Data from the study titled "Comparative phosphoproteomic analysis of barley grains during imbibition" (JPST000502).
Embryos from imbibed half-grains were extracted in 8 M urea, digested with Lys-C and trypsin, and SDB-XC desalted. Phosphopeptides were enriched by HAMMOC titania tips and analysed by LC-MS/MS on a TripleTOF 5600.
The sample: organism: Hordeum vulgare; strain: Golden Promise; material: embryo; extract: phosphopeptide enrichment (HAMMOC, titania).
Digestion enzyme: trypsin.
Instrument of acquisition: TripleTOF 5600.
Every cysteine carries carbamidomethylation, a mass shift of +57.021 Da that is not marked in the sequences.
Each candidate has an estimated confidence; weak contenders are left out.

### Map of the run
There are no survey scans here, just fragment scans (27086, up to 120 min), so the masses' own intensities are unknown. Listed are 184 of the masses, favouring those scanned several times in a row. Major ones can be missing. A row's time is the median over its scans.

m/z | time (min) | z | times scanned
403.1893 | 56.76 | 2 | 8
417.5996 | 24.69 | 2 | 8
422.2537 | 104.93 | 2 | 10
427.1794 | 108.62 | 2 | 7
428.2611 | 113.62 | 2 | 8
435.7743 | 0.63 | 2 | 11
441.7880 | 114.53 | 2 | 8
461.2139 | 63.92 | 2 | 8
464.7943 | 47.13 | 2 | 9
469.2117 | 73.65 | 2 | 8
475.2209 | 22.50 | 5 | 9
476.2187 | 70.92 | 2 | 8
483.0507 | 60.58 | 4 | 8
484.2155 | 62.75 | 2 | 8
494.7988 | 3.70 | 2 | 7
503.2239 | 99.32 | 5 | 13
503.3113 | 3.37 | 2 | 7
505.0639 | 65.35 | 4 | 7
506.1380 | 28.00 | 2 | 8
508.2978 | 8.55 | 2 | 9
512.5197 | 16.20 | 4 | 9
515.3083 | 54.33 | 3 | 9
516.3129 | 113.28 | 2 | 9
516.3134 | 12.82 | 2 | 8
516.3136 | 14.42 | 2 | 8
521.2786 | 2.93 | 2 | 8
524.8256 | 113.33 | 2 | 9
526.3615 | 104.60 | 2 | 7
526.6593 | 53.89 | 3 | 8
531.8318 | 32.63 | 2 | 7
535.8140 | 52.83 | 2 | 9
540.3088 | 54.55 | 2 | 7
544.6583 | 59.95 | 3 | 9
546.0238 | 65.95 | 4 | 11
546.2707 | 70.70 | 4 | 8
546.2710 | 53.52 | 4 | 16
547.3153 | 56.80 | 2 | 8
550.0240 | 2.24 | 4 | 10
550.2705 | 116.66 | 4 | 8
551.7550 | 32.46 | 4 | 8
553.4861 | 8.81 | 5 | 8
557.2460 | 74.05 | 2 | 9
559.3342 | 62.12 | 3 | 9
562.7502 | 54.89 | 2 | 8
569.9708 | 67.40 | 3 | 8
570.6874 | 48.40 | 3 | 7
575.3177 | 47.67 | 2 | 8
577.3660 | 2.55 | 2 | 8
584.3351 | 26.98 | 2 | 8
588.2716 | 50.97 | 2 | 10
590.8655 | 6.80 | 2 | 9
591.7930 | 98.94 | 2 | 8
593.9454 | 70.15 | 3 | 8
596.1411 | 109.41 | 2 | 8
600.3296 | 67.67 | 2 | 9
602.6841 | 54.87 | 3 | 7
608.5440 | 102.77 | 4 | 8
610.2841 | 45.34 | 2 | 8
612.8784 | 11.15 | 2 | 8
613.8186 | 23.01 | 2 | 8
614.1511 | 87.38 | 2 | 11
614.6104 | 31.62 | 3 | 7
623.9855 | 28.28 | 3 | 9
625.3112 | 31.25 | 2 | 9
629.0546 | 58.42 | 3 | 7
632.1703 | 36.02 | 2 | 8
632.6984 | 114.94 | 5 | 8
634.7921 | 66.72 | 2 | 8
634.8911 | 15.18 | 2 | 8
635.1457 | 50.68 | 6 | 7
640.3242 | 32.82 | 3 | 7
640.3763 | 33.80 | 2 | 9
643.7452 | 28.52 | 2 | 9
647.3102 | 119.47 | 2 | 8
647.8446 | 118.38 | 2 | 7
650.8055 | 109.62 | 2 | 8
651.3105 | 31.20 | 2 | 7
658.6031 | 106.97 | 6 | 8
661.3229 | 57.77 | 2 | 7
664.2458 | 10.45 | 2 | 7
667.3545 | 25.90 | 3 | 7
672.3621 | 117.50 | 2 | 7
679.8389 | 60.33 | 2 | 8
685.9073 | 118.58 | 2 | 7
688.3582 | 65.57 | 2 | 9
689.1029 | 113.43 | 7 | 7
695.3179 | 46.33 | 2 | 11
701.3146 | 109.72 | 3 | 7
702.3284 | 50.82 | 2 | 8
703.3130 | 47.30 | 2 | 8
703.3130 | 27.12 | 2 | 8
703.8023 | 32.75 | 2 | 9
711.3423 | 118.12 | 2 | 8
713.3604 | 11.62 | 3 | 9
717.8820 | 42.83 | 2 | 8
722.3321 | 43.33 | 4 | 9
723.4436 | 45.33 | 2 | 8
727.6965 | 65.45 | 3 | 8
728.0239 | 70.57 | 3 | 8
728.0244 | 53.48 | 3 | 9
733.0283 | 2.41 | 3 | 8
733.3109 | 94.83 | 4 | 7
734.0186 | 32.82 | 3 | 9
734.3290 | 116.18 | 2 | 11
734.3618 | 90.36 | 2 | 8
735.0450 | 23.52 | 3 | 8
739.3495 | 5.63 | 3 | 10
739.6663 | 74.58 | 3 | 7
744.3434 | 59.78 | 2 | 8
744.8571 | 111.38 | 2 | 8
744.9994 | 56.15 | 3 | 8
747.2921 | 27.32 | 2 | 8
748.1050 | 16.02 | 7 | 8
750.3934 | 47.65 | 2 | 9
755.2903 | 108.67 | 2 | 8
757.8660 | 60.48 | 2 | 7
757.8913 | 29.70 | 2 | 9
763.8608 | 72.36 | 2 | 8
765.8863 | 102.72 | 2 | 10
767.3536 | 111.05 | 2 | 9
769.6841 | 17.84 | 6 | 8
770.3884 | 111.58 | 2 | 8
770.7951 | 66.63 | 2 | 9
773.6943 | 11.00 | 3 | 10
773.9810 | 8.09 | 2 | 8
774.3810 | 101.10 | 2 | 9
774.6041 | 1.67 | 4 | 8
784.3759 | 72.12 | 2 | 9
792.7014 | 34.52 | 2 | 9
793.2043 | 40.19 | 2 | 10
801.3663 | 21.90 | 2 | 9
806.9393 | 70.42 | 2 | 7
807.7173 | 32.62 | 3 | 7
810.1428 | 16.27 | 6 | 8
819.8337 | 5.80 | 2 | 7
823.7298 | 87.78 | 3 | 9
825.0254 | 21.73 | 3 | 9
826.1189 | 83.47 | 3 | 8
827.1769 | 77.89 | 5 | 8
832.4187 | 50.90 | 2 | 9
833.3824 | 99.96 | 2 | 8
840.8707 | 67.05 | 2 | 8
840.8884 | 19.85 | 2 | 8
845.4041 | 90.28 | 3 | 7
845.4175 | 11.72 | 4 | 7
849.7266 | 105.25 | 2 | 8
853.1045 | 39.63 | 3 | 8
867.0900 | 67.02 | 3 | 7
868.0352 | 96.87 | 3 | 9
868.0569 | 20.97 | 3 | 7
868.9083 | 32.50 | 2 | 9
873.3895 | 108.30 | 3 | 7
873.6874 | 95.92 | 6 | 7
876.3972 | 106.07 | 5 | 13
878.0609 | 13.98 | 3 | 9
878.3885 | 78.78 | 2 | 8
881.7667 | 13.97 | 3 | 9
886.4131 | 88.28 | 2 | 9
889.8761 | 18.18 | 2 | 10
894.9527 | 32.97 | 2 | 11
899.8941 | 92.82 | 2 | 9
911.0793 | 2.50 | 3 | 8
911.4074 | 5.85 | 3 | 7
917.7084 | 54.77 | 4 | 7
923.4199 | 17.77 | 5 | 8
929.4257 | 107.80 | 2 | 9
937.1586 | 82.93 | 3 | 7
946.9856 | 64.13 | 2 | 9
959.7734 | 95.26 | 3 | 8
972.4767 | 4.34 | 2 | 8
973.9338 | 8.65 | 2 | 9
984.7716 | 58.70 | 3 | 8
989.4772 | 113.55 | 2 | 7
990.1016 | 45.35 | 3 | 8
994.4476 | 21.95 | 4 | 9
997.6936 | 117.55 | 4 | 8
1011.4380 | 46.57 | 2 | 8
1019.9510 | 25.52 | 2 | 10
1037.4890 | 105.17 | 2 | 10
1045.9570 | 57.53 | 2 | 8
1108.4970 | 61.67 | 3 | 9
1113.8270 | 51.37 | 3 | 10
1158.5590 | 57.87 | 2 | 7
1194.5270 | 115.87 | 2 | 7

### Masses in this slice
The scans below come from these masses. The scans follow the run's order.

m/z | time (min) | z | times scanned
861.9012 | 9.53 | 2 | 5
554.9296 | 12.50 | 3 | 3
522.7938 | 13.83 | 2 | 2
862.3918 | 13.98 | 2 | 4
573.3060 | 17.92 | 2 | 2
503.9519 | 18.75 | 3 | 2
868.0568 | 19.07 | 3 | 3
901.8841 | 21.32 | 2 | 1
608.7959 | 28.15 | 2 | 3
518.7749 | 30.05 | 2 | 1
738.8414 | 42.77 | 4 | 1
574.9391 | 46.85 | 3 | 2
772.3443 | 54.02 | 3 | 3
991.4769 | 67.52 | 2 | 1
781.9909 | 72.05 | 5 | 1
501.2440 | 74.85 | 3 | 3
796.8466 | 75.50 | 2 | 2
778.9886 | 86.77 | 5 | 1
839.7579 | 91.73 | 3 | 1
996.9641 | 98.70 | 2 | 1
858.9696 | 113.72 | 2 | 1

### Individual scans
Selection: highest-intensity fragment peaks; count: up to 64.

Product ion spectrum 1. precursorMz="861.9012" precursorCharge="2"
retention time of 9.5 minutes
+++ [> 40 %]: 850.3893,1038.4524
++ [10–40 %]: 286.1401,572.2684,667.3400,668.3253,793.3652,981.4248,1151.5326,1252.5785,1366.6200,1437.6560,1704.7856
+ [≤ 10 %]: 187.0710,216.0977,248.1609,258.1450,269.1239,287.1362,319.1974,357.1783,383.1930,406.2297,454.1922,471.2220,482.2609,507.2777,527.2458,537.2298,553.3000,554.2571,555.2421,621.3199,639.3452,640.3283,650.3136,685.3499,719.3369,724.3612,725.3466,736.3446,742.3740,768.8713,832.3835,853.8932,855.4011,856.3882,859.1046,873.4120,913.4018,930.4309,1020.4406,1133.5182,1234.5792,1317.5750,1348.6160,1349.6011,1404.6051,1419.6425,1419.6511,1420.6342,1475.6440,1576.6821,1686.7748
Peak assignments: y2+ 248.1609, y3+ 319.1974, y4+ 406.2297, y5+ 507.2777, y6+ 621.3199, y7+ 736.3446, y8+ 793.3652, y9+ 850.3893, y10+ 981.4248, y11+ 1038.4524, y12+ 1151.5326, y13+ 1252.5785, y14+ 1366.6200, y15+ 1437.6560, y15++ 719.3369, y16++ 768.8713, b2+ 187.0710, b3+ 286.1401, b4+ 357.1783, b5+ 471.2220, b6+ 572.2684, b7+ 685.3499, b8+ 742.3740, b9+ 873.4120, b10+ 930.4309, b14+ 1317.5750, b15+ 1404.6051, b16+ 1475.6440, b17+ 1576.6821, y9-H2O+ 832.3835, y11-H2O+ 1020.4406, y12-H2O+ 1133.5182, y13-H2O+ 1234.5792, y14-H2O+ 1348.6160, y14-NH3+ 1349.6011, y15-H2O+ 1419.6511, y15-NH3+ 1420.6342, b5-NH3+ 454.1922, b6-H2O+ 554.2571, b6-NH3+ 555.2421, b7-H2O+ 667.3400, b7-NH3+ 668.3253, b8-H2O+ 724.3612, b8-NH3+ 725.3466, b9-H2O+ 855.4011, b9-NH3+ 856.3882, b10-NH3+ 913.4018, a3+ 258.1450, internal NT 216.0977, internal ANT-H2O 269.1239, internal ANT 287.1362
Call: DAVANTLGMGGDNTSATK - very likely

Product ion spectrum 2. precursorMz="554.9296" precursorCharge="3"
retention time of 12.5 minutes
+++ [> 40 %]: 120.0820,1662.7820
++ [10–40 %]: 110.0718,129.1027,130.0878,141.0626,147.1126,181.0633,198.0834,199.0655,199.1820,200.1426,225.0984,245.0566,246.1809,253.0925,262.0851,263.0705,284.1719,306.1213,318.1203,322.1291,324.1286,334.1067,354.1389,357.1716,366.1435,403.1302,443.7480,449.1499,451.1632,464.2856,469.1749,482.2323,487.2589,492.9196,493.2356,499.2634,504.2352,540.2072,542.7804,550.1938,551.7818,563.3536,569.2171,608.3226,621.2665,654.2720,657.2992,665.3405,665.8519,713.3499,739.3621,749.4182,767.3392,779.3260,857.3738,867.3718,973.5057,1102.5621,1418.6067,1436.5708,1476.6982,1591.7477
Peak assignments: y1+ 147.1126, y2+ 246.1809, y4+ 464.2856, y5+ 563.3536, y7+ 749.4182, y8++ 443.7480, y9+ 973.5057, y9++ 487.2589, y10+ 1102.5621, y10++ 551.7818, y11++ 608.3226, y12++ 665.3405, y13+ 1476.6982, y14+ 1591.7477, b3+ 334.1067, y1-H2O+ 129.1027, y1-NH3+ 130.0878, y10-H2O++ 542.7804, precursor+ 1662.7820, internal HDA 324.1286, internal ESH 354.1389, imm H 110.0718, imm F 120.0820
Call: ADM[+15.9949]NIESHDAVFAVK - near certain

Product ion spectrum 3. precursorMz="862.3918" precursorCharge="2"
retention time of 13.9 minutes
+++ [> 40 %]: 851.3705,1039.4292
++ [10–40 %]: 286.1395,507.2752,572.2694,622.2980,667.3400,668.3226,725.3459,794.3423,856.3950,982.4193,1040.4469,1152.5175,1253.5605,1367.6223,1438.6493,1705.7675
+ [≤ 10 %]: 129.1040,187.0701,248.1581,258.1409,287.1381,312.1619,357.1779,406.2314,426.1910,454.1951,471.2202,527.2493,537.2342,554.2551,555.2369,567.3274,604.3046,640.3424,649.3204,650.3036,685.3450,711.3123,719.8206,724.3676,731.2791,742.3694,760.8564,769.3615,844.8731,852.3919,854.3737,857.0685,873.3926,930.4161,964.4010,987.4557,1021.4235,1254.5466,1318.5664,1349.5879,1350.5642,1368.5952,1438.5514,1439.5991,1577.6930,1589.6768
Against scan 1, the neutral mass is about 0.98 Da heavier. Shared peaks include that scan's b4+, b5+, b6+, b7+, b8+, y2+, y4+ and y5+. Shifted by that mass: scan 1's b14+ to 1318.5664, b17+ to 1577.6930, y6+ to 622.2980, y8+ to 794.3423, y9+ to 851.3705.
Peak assignments: y2+ 248.1581, y4+ 406.2314, y5+ 507.2752, y6+ 622.2980, y8+ 794.3423, y9+ 851.3705, y9++ 426.1910, y10+ 982.4193, y11+ 1039.4292, y12+ 1152.5175, y13+ 1253.5605, y14+ 1367.6223, y15+ 1438.6493, y15++ 719.8206, y16++ 769.3615, b2+ 187.0701, b3+ 286.1395, b4+ 357.1779, b5+ 471.2202, b6+ 572.2694, b7+ 685.3450, b8+ 742.3694, b11+ 987.4557, b14+ 1318.5664, b17+ 1577.6930, y6-H2O+ 604.3046, y10-H2O+ 964.4010, y11-H2O+ 1021.4235, y14-H2O+ 1349.5879, y14-NH3+ 1350.5642, y15-NH3++ 711.3123, y16-NH3++ 760.8564, b5-NH3+ 454.1951, b6-H2O+ 554.2551, b6-NH3+ 555.2369, b7-H2O+ 667.3400, b7-NH3+ 668.3226, b8-H2O+ 724.3676, b8-NH3+ 725.3459, b9-NH3+ 856.3950, a3+ 258.1409
Call: DAVANTLGMGGDN[+0.9840]TSATK - near certain

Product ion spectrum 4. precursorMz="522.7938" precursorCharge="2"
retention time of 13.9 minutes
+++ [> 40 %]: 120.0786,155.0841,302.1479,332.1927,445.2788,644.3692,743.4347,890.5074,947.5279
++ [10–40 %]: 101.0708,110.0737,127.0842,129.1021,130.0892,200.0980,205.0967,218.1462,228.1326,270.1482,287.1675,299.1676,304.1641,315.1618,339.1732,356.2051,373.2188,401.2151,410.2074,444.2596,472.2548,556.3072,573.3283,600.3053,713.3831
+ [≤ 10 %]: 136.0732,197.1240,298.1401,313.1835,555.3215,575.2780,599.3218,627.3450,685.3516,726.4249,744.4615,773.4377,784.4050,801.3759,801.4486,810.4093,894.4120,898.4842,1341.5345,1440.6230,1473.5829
Peak assignments: y2+ 218.1462, y3+ 332.1927, y4+ 445.2788, y5+ 573.3283, y5++ 287.1675, y6+ 644.3692, y7+ 743.4347, y8+ 890.5074, y9+ 947.5279, b2+ 155.0841, b3+ 302.1479, b4+ 401.2151, b5+ 472.2548, b6+ 600.3053, b7+ 713.3831, b9+ 898.4842, y1-H2O+ 129.1021, y3-NH3+ 315.1618, y5-NH3+ 556.3072, y6-NH3+ 627.3450, y7-NH3+ 726.4249, b8-NH3+ 810.4093, a2+ 127.0842, a4+ 373.2188, a5+ 444.2596, internal GF 205.0967, internal LN 228.1326, internal VAQ 299.1676, internal GFV 304.1641, internal AQL 313.1835, imm Q 101.0708, imm F 120.0786
Call: PGFVAQLNAK - near certain

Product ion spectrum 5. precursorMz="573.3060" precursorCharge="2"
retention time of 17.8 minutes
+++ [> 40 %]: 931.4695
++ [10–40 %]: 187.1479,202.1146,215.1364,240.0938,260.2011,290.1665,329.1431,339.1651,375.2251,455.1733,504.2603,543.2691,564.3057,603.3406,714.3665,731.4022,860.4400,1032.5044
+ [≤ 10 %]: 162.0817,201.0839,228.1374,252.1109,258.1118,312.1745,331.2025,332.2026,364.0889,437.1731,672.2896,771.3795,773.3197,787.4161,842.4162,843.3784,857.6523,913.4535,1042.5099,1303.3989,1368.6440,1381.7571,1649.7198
Peak assignments: y2+ 260.2011, y3+ 375.2251, y4+ 504.2603, y5+ 603.3406, y6+ 731.4022, y7+ 860.4400, y8+ 931.4695, y9+ 1032.5044, b2+ 215.1364, b5+ 543.2691, b7+ 771.3795, y6-NH3+ 714.3665, y7-H2O+ 842.4162, y8-H2O+ 913.4535, precursor-H2O++ 564.3057, internal AEQ 329.1431
Call: LTAEQVEDLK - near certain

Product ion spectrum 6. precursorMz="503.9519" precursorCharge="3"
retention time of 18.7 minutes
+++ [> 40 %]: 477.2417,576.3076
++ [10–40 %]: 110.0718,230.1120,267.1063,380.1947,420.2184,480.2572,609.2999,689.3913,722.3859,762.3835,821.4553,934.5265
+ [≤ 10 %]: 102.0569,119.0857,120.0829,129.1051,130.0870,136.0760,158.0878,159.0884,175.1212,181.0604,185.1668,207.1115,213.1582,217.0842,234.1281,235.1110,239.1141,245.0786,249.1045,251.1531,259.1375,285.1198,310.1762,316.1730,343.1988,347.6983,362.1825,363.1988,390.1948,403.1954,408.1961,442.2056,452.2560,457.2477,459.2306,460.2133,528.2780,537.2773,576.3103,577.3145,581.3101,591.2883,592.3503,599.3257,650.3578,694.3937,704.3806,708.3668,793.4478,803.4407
Peak assignments: y1+ 175.1212, y3+ 363.1988, y4+ 420.2184, y5+ 477.2417, y6+ 576.3103, y7+ 689.3913, b2+ 230.1120, b3+ 343.1988, b4+ 480.2572, b5+ 609.2999, b6+ 722.3859, b7+ 821.4553, b8+ 934.5265, y2-NH3+ 259.1375, y4-NH3+ 403.1954, y5-H2O+ 459.2306, y5-NH3+ 460.2133, b5-H2O+ 591.2883, b6-H2O+ 704.3806, b7-H2O+ 803.4407, a6+ 694.3937, internal IV-CO 185.1668, internal IV 213.1582, internal IHE-H2O 362.1825, internal IHE 380.1947, imm H 110.0718
Call: TQIHEIVLVGGSTR - near certain

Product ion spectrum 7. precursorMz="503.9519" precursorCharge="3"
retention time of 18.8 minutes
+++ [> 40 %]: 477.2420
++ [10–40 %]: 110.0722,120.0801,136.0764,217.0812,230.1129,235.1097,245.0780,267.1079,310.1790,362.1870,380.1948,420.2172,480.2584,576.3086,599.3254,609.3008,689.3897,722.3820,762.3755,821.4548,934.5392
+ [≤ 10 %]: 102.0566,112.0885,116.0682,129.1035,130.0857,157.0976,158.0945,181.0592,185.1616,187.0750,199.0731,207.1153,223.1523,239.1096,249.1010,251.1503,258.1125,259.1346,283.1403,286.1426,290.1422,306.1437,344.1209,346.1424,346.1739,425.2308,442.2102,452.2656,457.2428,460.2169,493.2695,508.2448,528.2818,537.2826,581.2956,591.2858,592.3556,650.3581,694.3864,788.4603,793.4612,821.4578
The same precursor as scan 6 and at about the same time. Shared peaks include that scan's b5+, b6+, b7+, b8+, y4+, y5+, y6+ and y7+.
Peak assignments: y4+ 420.2172, y5+ 477.2420, y6+ 576.3086, y7+ 689.3897, y8+ 788.4603, b2+ 230.1129, b4+ 480.2584, b5+ 609.3008, b6+ 722.3820, b7+ 821.4548, b8+ 934.5392, y1-NH3+ 158.0945, y3-NH3+ 346.1739, y5-NH3+ 460.2169, b5-H2O+ 591.2858, a6+ 694.3864, internal VG-CO 129.1035, internal VG 157.0976, internal IH 251.1503, internal HE 267.1079, internal IHE 380.1948, imm H 110.0722
Call: TQIHEIVLVGGSTR - near certain

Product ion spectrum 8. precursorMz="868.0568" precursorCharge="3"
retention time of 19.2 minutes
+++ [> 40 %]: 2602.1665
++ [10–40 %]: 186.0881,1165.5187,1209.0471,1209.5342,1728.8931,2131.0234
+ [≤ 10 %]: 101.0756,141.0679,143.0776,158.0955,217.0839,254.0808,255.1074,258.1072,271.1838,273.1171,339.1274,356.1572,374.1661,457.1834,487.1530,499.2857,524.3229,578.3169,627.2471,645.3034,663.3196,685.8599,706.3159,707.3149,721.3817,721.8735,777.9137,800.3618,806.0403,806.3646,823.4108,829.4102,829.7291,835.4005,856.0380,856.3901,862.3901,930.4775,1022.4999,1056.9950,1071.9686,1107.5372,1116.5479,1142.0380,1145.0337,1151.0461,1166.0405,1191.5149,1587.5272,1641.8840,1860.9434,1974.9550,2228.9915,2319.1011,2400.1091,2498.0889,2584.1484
Peak assignments: y4++ 271.1838, y9++ 499.2857, y11++ 578.3169, y13++ 685.8599, y14++ 721.3817, y15++ 777.9137, y16+ 1641.8840, y17+ 1728.8931, y18++ 930.4775, y19+ 1974.9550, y21+ 2228.9915, y22++ 1165.5187, y23++ 1209.0471, y23+++ 806.3646, b2+ 186.0881, b3+ 273.1171, b4+ 374.1661, y4-NH3+ 524.3229, y20-H3PO4++ 1022.4999, y21-H3PO4+ 2131.0234, y22-H3PO4++ 1116.5479, y23-H3PO4+ 2319.1011, b3-H2O+ 255.1074, b4-H2O+ 356.1572, a2+ 158.0955, precursor-H3PO4+++ 835.4005, precursor-NH3+++ 862.3901, precursor+ 2602.1665
Call: NASTSS[+79.9663]DMSSLASQGTPSNSAPLRR - very likely

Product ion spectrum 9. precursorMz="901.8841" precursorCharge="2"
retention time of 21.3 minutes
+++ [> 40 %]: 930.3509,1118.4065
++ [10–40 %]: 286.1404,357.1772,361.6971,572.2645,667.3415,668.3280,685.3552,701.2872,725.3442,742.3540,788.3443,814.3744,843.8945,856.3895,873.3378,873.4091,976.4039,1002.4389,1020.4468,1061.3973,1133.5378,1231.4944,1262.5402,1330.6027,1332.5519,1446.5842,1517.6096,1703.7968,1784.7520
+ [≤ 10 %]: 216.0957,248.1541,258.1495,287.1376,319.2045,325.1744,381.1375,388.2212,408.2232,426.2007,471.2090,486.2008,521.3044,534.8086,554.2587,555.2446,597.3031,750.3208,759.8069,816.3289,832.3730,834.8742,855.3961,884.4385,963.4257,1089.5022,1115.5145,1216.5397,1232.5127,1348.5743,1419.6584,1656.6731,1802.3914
Peak assignments: y4+ 486.2008, y6+ 701.2872, y7+ 816.3289, y8+ 873.3378, y9+ 930.3509, y10+ 1061.3973, y11+ 1118.4065, y12+ 1231.4944, y13+ 1332.5519, y14+ 1446.5842, y15+ 1517.6096, b3+ 286.1404, b4+ 357.1772, b6+ 572.2645, b7+ 685.3552, b9+ 873.4091, b13+ 1216.5397, b17+ 1656.6731, y4-H3PO4+ 388.2212, y9-H3PO4+ 832.3730, y10-H3PO4+ 963.4257, y11-H3PO4+ 1020.4468, y12-H3PO4+ 1133.5378, y15-H3PO4+ 1419.6584, y15-H2O++ 750.3208, b6-H2O+ 554.2587, b6-NH3+ 555.2446, b7-H2O+ 667.3415, b7-NH3+ 668.3280, b8-NH3+ 725.3442, b9-H2O+ 855.3961, b9-NH3+ 856.3895, a3+ 258.1495, internal ANT 287.1376
Call: DAVANTLGMGGDNTS[+79.9663]TAK - toss-up; alternatively DAVANTLGMGGDNTS[+79.9663]ATK - long shot; alternatively DAVANTLGMGGDNTSAT[+79.9663]K - long shot

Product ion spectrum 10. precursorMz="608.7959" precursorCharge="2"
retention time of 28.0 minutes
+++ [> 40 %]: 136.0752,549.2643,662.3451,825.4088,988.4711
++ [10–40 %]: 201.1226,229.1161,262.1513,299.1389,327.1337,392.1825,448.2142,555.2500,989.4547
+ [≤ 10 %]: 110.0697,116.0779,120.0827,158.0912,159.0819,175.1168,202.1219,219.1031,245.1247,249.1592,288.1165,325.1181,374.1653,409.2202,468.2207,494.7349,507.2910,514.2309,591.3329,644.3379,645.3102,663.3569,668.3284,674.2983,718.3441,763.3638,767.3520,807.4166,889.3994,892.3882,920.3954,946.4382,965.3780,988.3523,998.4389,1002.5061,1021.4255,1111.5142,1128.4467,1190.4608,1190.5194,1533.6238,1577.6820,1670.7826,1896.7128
Peak assignments: y1+ 175.1168, y2+ 262.1513, y4+ 448.2142, y5+ 549.2643, y6+ 662.3451, y7+ 825.4088, y8+ 988.4711, y8++ 494.7349, b2+ 229.1161, b3+ 392.1825, b4+ 555.2500, b5+ 668.3284, y1-NH3+ 158.0912, y2-NH3+ 245.1247, y6-H2O+ 644.3379, y6-NH3+ 645.3102, b3-H2O+ 374.1653, a2+ 201.1226, internal TGE 288.1165, internal YY-CO 299.1389, internal YY 327.1337, imm Y 136.0752
Call: EVYYITGESR - likely; alternatively DIYYITGESR - long shot
More than one sequence is compatible with the scan.

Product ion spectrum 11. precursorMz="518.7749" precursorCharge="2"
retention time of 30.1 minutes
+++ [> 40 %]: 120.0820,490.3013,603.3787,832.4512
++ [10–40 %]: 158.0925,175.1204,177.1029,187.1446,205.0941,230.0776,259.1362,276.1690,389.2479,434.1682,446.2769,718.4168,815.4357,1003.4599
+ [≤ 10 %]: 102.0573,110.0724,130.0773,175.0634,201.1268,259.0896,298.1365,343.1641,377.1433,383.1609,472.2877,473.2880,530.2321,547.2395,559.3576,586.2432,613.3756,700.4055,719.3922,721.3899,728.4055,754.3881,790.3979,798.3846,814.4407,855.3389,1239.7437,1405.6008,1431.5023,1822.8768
Peak assignments: y1+ 175.1204, y2+ 276.1690, y3+ 389.2479, y4+ 490.3013, y5+ 603.3787, y6+ 718.4168, y7+ 832.4512, b2+ 205.0941, b4+ 434.1682, y1-NH3+ 158.0925, y2-NH3+ 259.1362, y4-H2O+ 472.2877, y6-H2O+ 700.4055, y7-H2O+ 814.4407, y7-NH3+ 815.4357, b5-NH3+ 530.2321, a2+ 177.1029, internal ND 230.0776, internal NDI 343.1641, imm F 120.0820
Call: GFNDITLTR - near certain

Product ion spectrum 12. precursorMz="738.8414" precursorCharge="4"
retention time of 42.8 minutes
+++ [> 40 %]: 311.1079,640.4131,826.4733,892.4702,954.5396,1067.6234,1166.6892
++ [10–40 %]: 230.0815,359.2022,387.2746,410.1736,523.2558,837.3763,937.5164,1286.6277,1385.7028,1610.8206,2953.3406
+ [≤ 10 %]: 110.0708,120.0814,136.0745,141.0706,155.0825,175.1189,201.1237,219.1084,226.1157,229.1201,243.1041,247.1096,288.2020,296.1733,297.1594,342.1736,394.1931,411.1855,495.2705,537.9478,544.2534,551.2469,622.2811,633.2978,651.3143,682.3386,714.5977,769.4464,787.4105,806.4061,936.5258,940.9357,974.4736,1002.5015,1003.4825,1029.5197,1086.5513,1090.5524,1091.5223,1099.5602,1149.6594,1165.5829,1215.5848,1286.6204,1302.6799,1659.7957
Peak assignments: y1+ 175.1189, y3+ 359.2022, y6+ 682.3386, y8+ 892.4702, y9+ 1029.5197, y11+ 1215.5848, y12+ 1286.6204, y13+ 1385.7028, y16+ 1610.8206, b3+ 243.1041, b4+ 342.1736, b10+ 974.4736, y19-H3PO4++ 940.9357, y22-H3PO4++ 1099.5602, imm H 110.0708, imm F 120.0814
Call: ANGVSNNFGLSNS[+79.9663]PGAVAGEHPLGEHPSR - likely; alternatively ANGVSNNFGLS[+79.9663]NSPGAVAGEHPLGEHPSR - long shot
The doubt is over which residue is modified.
Probably mixed in: YM[+15.9949]VIQGEPGVVIR [z=2] - y2+ 288.2020, b2+ 311.1079, b3+ 410.1736, b4+ 523.2558, y6+ 640.4131, b5+ 651.3143, y8+ 826.4733, b7+ 837.3763, y9+ 954.5396, y10+ 1067.6234, y11+ 1166.6892, b12+ 1302.6799

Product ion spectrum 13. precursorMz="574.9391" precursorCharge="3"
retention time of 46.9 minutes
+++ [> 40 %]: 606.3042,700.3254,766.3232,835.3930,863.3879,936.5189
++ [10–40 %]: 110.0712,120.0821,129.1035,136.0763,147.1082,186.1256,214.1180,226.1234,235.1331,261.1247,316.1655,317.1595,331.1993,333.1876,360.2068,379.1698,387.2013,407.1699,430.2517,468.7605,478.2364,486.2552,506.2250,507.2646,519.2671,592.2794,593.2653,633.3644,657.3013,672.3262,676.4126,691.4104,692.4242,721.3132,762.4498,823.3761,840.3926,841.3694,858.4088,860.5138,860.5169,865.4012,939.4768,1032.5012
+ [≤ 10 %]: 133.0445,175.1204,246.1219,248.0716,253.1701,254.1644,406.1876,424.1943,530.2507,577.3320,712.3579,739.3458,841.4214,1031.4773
Peak assignments: y1+ 175.1204, y3+ 333.1876, y4+ 519.2671, y5+ 606.3042, y6+ 766.3232, y7+ 865.4012, b4+ 424.1943, b8+ 858.4088, y3-NH3+ 316.1655, b4-H2O+ 406.1876, b4-NH3+ 407.1699, b6-H2O+ 592.2794, b6-NH3+ 593.2653, b7-H2O+ 739.3458, b8-H2O+ 840.3926, b9-H2O+ 939.4768, imm H 110.0712, imm F 120.0821, imm C(cam) 133.0445
Call: QGTHVSFTVCSWTGR - near certain

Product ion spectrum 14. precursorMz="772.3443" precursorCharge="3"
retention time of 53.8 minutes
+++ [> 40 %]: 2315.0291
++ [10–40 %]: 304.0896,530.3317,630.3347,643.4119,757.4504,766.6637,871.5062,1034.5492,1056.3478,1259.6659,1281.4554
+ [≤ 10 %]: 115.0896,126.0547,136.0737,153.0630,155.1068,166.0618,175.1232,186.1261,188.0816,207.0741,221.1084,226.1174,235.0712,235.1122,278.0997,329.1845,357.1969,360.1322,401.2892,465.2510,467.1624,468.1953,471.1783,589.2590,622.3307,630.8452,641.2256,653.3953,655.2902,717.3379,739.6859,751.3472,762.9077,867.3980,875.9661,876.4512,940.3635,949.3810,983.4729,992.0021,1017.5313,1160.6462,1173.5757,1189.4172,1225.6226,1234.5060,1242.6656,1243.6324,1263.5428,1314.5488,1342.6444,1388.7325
Peak assignments: y3+ 401.2892, y4+ 530.3317, y5+ 643.4119, y6+ 757.4504, y7+ 871.5062, y8+ 1034.5492, y10+ 1259.6659, y10++ 630.3347, y11+ 1388.7325, b2+ 235.0712, b8+ 1056.3478, b10+ 1281.4554, b10++ 641.2256, y8-NH3+ 1017.5313, y10-NH3+ 1242.6656, y16-H3PO4++ 992.0021, b4-H3PO4+ 467.1624, precursor-H3PO4+++ 739.6859, precursor-NH3+++ 766.6637, internal PQ 226.1174, imm Y 136.0737
Call: M[+15.9949]SS[+79.9663]YPHQEPQYNNIELIR - very likely; alternatively M[+15.9949]SSY[+79.9663]PHQEPQYNNIELIR - long shot; alternatively M[+15.9949]S[+79.9663]SYPHQEPQYNNIELIR - long shot
The doubt is over which residue is modified.

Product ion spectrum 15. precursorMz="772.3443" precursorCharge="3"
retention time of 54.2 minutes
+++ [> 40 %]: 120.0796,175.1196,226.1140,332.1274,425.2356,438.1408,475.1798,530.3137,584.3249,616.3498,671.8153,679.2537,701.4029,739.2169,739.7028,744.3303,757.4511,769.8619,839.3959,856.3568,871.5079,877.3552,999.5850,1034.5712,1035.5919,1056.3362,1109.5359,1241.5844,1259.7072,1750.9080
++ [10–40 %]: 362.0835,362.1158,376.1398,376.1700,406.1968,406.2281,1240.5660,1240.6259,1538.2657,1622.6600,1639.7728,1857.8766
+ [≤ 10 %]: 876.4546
Peak assignments: y1+ 175.1196, y6+ 757.4511, y7+ 871.5079, y8+ 1034.5712, y14+ 1750.9080, b8+ 1056.3362, precursor-H3PO4+++ 739.7028
Call: M[+15.9949]S[+79.9663]SYPHQEPQYNNIELIR - toss-up; alternatively M[+15.9949]SSY[+79.9663]PHQEPQYNNIELIR - long shot; alternatively M[+15.9949]SS[+79.9663]YPHQEPQYNNIELIR - long shot
The doubt is over which residue is modified.

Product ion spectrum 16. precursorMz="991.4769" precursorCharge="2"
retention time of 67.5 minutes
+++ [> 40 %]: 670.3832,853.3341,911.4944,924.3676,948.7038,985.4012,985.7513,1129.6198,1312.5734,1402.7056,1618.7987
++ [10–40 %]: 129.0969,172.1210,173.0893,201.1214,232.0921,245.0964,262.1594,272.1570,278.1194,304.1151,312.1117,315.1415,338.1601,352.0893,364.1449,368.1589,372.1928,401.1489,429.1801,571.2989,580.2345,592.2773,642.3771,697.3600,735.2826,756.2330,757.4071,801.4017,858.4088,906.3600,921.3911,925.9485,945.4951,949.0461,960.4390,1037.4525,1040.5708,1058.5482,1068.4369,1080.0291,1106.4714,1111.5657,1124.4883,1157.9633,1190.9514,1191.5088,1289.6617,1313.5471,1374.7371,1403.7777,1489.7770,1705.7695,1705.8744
Peak assignments: y4+ 364.1449, y8+ 853.3341, y9+ 924.3676, y10+ 1037.4525, y11+ 1124.4883, y13+ 1312.5734, b5+ 571.2989, b6+ 670.3832, b7+ 757.4071, b9+ 945.4951, b11+ 1129.6198, b12+ 1289.6617, b13+ 1402.7056, b14+ 1489.7770, b15+ 1618.7987, y9-H2O+ 906.3600, y11-H2O+ 1106.4714, b10-H2O+ 1040.5708, b15-NH3++ 801.4017, a6+ 642.3771, a13+ 1374.7371, internal SL 201.1214, internal SGS 232.0921, internal SES 304.1151
Call: KAEELVSTSLACLSESGSN - near certain

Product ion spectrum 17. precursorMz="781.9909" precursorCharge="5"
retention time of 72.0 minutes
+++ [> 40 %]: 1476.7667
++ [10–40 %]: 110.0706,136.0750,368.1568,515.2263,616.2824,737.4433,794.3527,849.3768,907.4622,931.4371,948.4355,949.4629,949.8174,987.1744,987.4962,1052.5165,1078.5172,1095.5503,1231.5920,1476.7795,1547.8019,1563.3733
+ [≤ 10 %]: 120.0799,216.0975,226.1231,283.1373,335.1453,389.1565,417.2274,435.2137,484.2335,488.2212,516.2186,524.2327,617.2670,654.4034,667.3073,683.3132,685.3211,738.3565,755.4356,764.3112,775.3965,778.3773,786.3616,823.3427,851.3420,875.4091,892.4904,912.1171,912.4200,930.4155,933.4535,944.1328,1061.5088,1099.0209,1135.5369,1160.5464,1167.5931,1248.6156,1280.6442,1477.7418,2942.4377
Peak assignments: y6+ 654.4034, y7+ 755.4356, y8+ 892.4904, y9+ 1052.5165, y11+ 1280.6442, y13+ 1476.7667, y14+ 1547.8019, y22++ 1167.5931, b8+ 849.3768, b9+ 948.4355, b10+ 1061.5088, y7-H2O+ 737.4433, b4-H2O+ 368.1568, b5-H2O+ 515.2263, b5-NH3+ 516.2186, b6-H2O+ 616.2824, b6-NH3+ 617.2670, b9-H2O+ 930.4155, precursor-H2O^5 778.3773, internal SQ 216.0975, internal VLDC 488.2212, imm H 110.0706, imm F 120.0799, imm Y 136.0750
Call: EAANFTSQVIIM[+15.9949]NHPGQIGNGYAPVLDCHTSHIAVK - very likely

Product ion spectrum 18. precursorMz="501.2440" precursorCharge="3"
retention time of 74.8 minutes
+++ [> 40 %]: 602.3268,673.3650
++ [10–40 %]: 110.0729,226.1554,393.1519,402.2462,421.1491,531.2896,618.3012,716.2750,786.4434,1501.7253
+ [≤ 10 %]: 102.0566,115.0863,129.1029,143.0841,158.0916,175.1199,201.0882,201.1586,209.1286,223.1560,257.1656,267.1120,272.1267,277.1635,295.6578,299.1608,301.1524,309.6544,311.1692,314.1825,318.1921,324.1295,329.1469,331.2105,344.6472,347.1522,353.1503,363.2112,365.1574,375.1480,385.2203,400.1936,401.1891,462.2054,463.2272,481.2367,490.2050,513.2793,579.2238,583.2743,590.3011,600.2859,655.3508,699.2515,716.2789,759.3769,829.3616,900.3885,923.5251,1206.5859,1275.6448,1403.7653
Peak assignments: y1+ 175.1199, y3+ 331.2105, y4+ 402.2462, y5+ 531.2896, y6+ 602.3268, y7+ 673.3650, y8+ 786.4434, b2+ 226.1554, b3+ 393.1519, b5+ 579.2238, b6+ 716.2750, b7+ 829.3616, b8+ 900.3885, y1-NH3+ 158.0916, y2-NH3+ 257.1656, y3-NH3+ 314.1825, y4-NH3+ 385.2203, y5-H2O+ 513.2793, y7-H2O+ 655.3508, y13-H3PO4+ 1275.6448, b2-NH3+ 209.1286, b3-H2O+ 375.1480, b5-H3PO4+ 481.2367, b6-H3PO4+ 618.3012, b6-NH3+ 699.2515, b6-H3PO4++ 309.6544, a3+ 365.1574, precursor+ 1501.7253, internal AE 201.0882, internal AAE 272.1267, internal GEH 324.1295, internal AEAG 329.1469, imm E 102.0566, imm H 110.0729
Call: KPS[+79.9663]GEHIAAEAGVR - near certain

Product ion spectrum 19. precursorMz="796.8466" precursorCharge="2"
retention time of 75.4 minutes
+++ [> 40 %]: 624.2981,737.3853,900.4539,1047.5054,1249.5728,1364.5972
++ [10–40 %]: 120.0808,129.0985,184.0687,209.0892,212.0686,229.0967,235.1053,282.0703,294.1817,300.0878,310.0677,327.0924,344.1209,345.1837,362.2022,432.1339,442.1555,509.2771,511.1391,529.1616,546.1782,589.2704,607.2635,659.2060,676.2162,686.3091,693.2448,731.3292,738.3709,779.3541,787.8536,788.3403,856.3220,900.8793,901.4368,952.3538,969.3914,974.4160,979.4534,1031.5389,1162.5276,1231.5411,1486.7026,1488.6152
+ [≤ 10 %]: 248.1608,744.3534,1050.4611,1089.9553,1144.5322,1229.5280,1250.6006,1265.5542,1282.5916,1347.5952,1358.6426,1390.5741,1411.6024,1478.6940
Peak assignments: y2+ 248.1608, y3+ 362.2022, y4+ 509.2771, y5+ 624.2981, y6+ 737.3853, y7+ 900.4539, y8+ 1047.5054, y9+ 1162.5276, y10+ 1249.5728, y11+ 1364.5972, b2+ 229.0967, b3+ 344.1209, b5+ 546.1782, b6+ 693.2448, b7+ 856.3220, b8+ 969.3914, y3-NH3+ 345.1837, y5-NH3+ 607.2635, y9-H2O+ 1144.5322, y10-H2O+ 1231.5411, y11-NH3+ 1347.5952, b2-NH3+ 212.0686, b3-NH3+ 327.0924, b5-NH3+ 529.1616, b6-NH3+ 676.2162, b8-NH3+ 952.3538, precursor-H2O++ 787.8536, precursor-NH3++ 788.3403, internal NDSD 432.1339, imm F 120.0808
Call: NNDSDFYLDFNTK - near certain

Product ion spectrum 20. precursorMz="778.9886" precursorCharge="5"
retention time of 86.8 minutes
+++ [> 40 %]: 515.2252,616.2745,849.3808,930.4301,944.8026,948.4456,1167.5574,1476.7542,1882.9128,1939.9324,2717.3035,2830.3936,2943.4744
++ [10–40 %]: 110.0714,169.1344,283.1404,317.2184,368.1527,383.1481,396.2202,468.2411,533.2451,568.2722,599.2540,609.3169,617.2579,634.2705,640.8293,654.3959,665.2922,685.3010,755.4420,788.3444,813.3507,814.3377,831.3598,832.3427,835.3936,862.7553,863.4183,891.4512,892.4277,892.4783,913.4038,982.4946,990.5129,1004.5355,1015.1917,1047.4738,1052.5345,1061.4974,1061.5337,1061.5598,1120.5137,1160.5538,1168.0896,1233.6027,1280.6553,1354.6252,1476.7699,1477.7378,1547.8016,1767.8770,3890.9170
Against scan 17, the neutral mass is about 15.01 Da lighter. Shared peaks include that scan's b8+, b9+, y6+, y7+, y9+, y11+, y13+ and y14+.
Peak assignments: y3+ 317.2184, y6+ 654.3959, y7+ 755.4420, y9+ 1052.5345, y10+ 1167.5574, y11+ 1280.6553, y11++ 640.8293, y13+ 1476.7699, y14+ 1547.8016, y16+ 1767.8770, y17+ 1882.9128, y18+ 1939.9324, y22++ 1168.0896, y24+++ 862.7553, y25+ 2717.3035, y26+ 2830.3936, y27+ 2943.4744, b5+ 533.2451, b8+ 849.3808, b9+ 948.4456, b10+ 1061.5337, b4-H2O+ 368.1527, b5-H2O+ 515.2252, b6-H2O+ 616.2745, b6-NH3+ 617.2579, b8-H2O+ 831.3598, b8-NH3+ 832.3427, b9-H2O+ 930.4301, precursor+ 3890.9170, internal PGQ 283.1404, internal MNH 383.1481, internal PGQIGN[+0.9840] 568.2722, imm H 110.0714
Call: EAANFTSQVIIMNHPGQIGN[+0.9840]GYAPVLDCHTSHIAVK - very likely

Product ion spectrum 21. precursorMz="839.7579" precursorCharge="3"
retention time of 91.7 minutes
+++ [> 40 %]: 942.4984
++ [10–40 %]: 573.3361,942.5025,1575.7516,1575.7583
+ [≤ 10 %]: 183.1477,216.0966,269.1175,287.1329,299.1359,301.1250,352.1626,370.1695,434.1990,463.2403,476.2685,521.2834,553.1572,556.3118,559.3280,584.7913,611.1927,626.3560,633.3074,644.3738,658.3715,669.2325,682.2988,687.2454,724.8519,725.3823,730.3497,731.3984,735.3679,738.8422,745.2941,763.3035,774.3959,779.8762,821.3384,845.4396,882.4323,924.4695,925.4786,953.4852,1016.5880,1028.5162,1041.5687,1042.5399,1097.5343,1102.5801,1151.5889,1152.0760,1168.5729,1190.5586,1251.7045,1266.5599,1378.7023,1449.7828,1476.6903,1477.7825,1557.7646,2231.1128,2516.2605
Peak assignments: y5+ 573.3361, y6+ 644.3738, y7+ 731.3984, y8+ 845.4396, y9+ 942.4984, y10+ 1041.5687, y10++ 521.2834, y12+ 1251.7045, y12++ 626.3560, y20++ 1042.5399, y21+ 2231.1128, y22++ 1151.5889, b2+ 216.0966, b3+ 287.1329, b4+ 434.1990, b10+ 1028.5162, b12+ 1266.5599, b13++ 682.2988, b14+ 1476.6903, b14++ 738.8422, b15+ 1575.7583, y5-NH3+ 556.3118, y9-NH3+ 925.4786, y9-NH3++ 463.2403, y22-H3PO4++ 1102.5801, b11-H3PO4+ 1097.5343, b12-H3PO4+ 1168.5729, b12-H3PO4++ 584.7913, b13-H3PO4++ 633.3074, b14-H3PO4+ 1378.7023, b15-H3PO4+ 1477.7825, b15-H2O+ 1557.7646, b15-NH3++ 779.8762, internal PNS 299.1359, internal PNSA 370.1695
Call: NTAFSSLVAHS[+79.9663]APLVPNSAPLTSR - likely; alternatively NTAFS[+79.9663]SLVAHSAPLVPNSAPLTSR - long shot; alternatively NTAFSS[+79.9663]LVAHSAPLVPNSAPLTSR - long shot
The doubt is over which residue is modified.

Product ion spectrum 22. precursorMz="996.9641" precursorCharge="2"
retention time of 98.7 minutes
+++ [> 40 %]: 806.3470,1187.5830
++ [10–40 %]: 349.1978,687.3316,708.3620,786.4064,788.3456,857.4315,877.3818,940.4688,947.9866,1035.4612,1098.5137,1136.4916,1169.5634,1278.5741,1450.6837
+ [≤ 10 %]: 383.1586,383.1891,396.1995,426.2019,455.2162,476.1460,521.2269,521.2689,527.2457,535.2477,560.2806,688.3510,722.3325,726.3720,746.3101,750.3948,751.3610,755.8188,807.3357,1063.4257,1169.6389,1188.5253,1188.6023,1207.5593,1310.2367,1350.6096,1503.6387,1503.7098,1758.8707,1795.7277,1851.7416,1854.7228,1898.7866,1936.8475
Peak assignments: y8+ 806.3470, y9+ 877.3818, y11+ 1035.4612, y12+ 1136.4916, y13+ 1207.5593, y14+ 1278.5741, y16+ 1450.6837, b9+ 786.4064, b10+ 857.4315, b14+ 1187.5830, y8-H3PO4+ 708.3620, y8-H2O+ 788.3456, y17-H2O+ 1503.7098, b11-H2O+ 940.4688, b14-H2O+ 1169.5634, precursor-H3PO4++ 947.9866
Call: VPTSSATAAATSAAPPGGS[+79.9663]PSK - likely; alternatively VPTSSATAAATSAAPPGGSPS[+79.9663]K - long shot
The doubt is over which residue is modified.

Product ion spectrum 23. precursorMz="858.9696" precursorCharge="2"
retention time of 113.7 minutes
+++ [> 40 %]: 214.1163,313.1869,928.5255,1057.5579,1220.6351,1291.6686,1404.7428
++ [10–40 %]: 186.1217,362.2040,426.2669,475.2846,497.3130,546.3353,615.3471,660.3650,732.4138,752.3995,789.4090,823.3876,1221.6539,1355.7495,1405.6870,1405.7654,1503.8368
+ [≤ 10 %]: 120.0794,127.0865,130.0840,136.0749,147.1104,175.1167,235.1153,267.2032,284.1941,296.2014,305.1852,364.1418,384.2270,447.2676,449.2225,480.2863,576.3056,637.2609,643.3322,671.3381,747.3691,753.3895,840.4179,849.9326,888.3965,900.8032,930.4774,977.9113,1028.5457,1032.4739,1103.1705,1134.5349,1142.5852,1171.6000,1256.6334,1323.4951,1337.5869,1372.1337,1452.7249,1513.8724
Peak assignments: y1+ 147.1104, y3+ 305.1852, y4+ 362.2040, y5+ 475.2846, y6+ 546.3353, y7+ 732.4138, y9+ 928.5255, y10+ 1057.5579, y11+ 1220.6351, y12+ 1291.6686, y13+ 1404.7428, y14+ 1503.8368, y14++ 752.3995, b2+ 214.1163, b3+ 313.1869, b4+ 426.2669, b5+ 497.3130, b6+ 660.3650, b7+ 789.4090, b10+ 1171.6000, b12+ 1355.7495, y1-NH3+ 130.0840, b5-NH3+ 480.2863, b6-NH3+ 643.3322, a2+ 186.1217, internal VIA 284.1941, imm Y 136.0749
Call: NVVIAYEPVWAIGTGK - very likely; alternatively NVVLAYEPVWAIGTGK - long shot
The sequence fits with Ile and with Leu.

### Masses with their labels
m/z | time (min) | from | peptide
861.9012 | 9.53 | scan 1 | DAVANTLGMGGDNTSATK
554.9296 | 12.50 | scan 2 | ADM[+15.9949]NIESHDAVFAVK
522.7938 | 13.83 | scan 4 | PGFVAQLNAK
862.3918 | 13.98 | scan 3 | DAVANTLGMGGDN[+0.9840]TSATK
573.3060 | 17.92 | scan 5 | LTAEQVEDLK
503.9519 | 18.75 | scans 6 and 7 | TQIHEIVLVGGSTR
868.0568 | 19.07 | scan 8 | NASTSS[+79.9663]DMSSLASQGTPSNSAPLRR
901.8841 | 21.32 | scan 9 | DAVANTLGMGGDNTS[+79.9663]TAK (uncertain)
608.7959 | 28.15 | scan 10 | EVYYITGESR (uncertain)
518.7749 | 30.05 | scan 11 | GFNDITLTR
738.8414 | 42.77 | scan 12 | ANGVSNNFGLSNS[+79.9663]PGAVAGEHPLGEHPSR (site uncertain)
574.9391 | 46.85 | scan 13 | QGTHVSFTVCSWTGR
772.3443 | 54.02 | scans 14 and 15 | M[+15.9949]SS[+79.9663]YPHQEPQYNNIELIR (site uncertain)
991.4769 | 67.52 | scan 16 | KAEELVSTSLACLSESGSN
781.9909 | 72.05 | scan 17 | EAANFTSQVIIM[+15.9949]NHPGQIGNGYAPVLDCHTSHIAVK
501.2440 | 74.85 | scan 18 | KPS[+79.9663]GEHIAAEAGVR
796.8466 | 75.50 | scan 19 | NNDSDFYLDFNTK
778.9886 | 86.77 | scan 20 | EAANFTSQVIIMNHPGQIGN[+0.9840]GYAPVLDCHTSHIAVK
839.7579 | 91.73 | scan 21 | NTAFSSLVAHS[+79.9663]APLVPNSAPLTSR (site uncertain)
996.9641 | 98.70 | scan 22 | VPTSSATAAATSAAPPGGS[+79.9663]PSK (site uncertain)
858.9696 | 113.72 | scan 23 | NVVIAYEPVWAIGTGK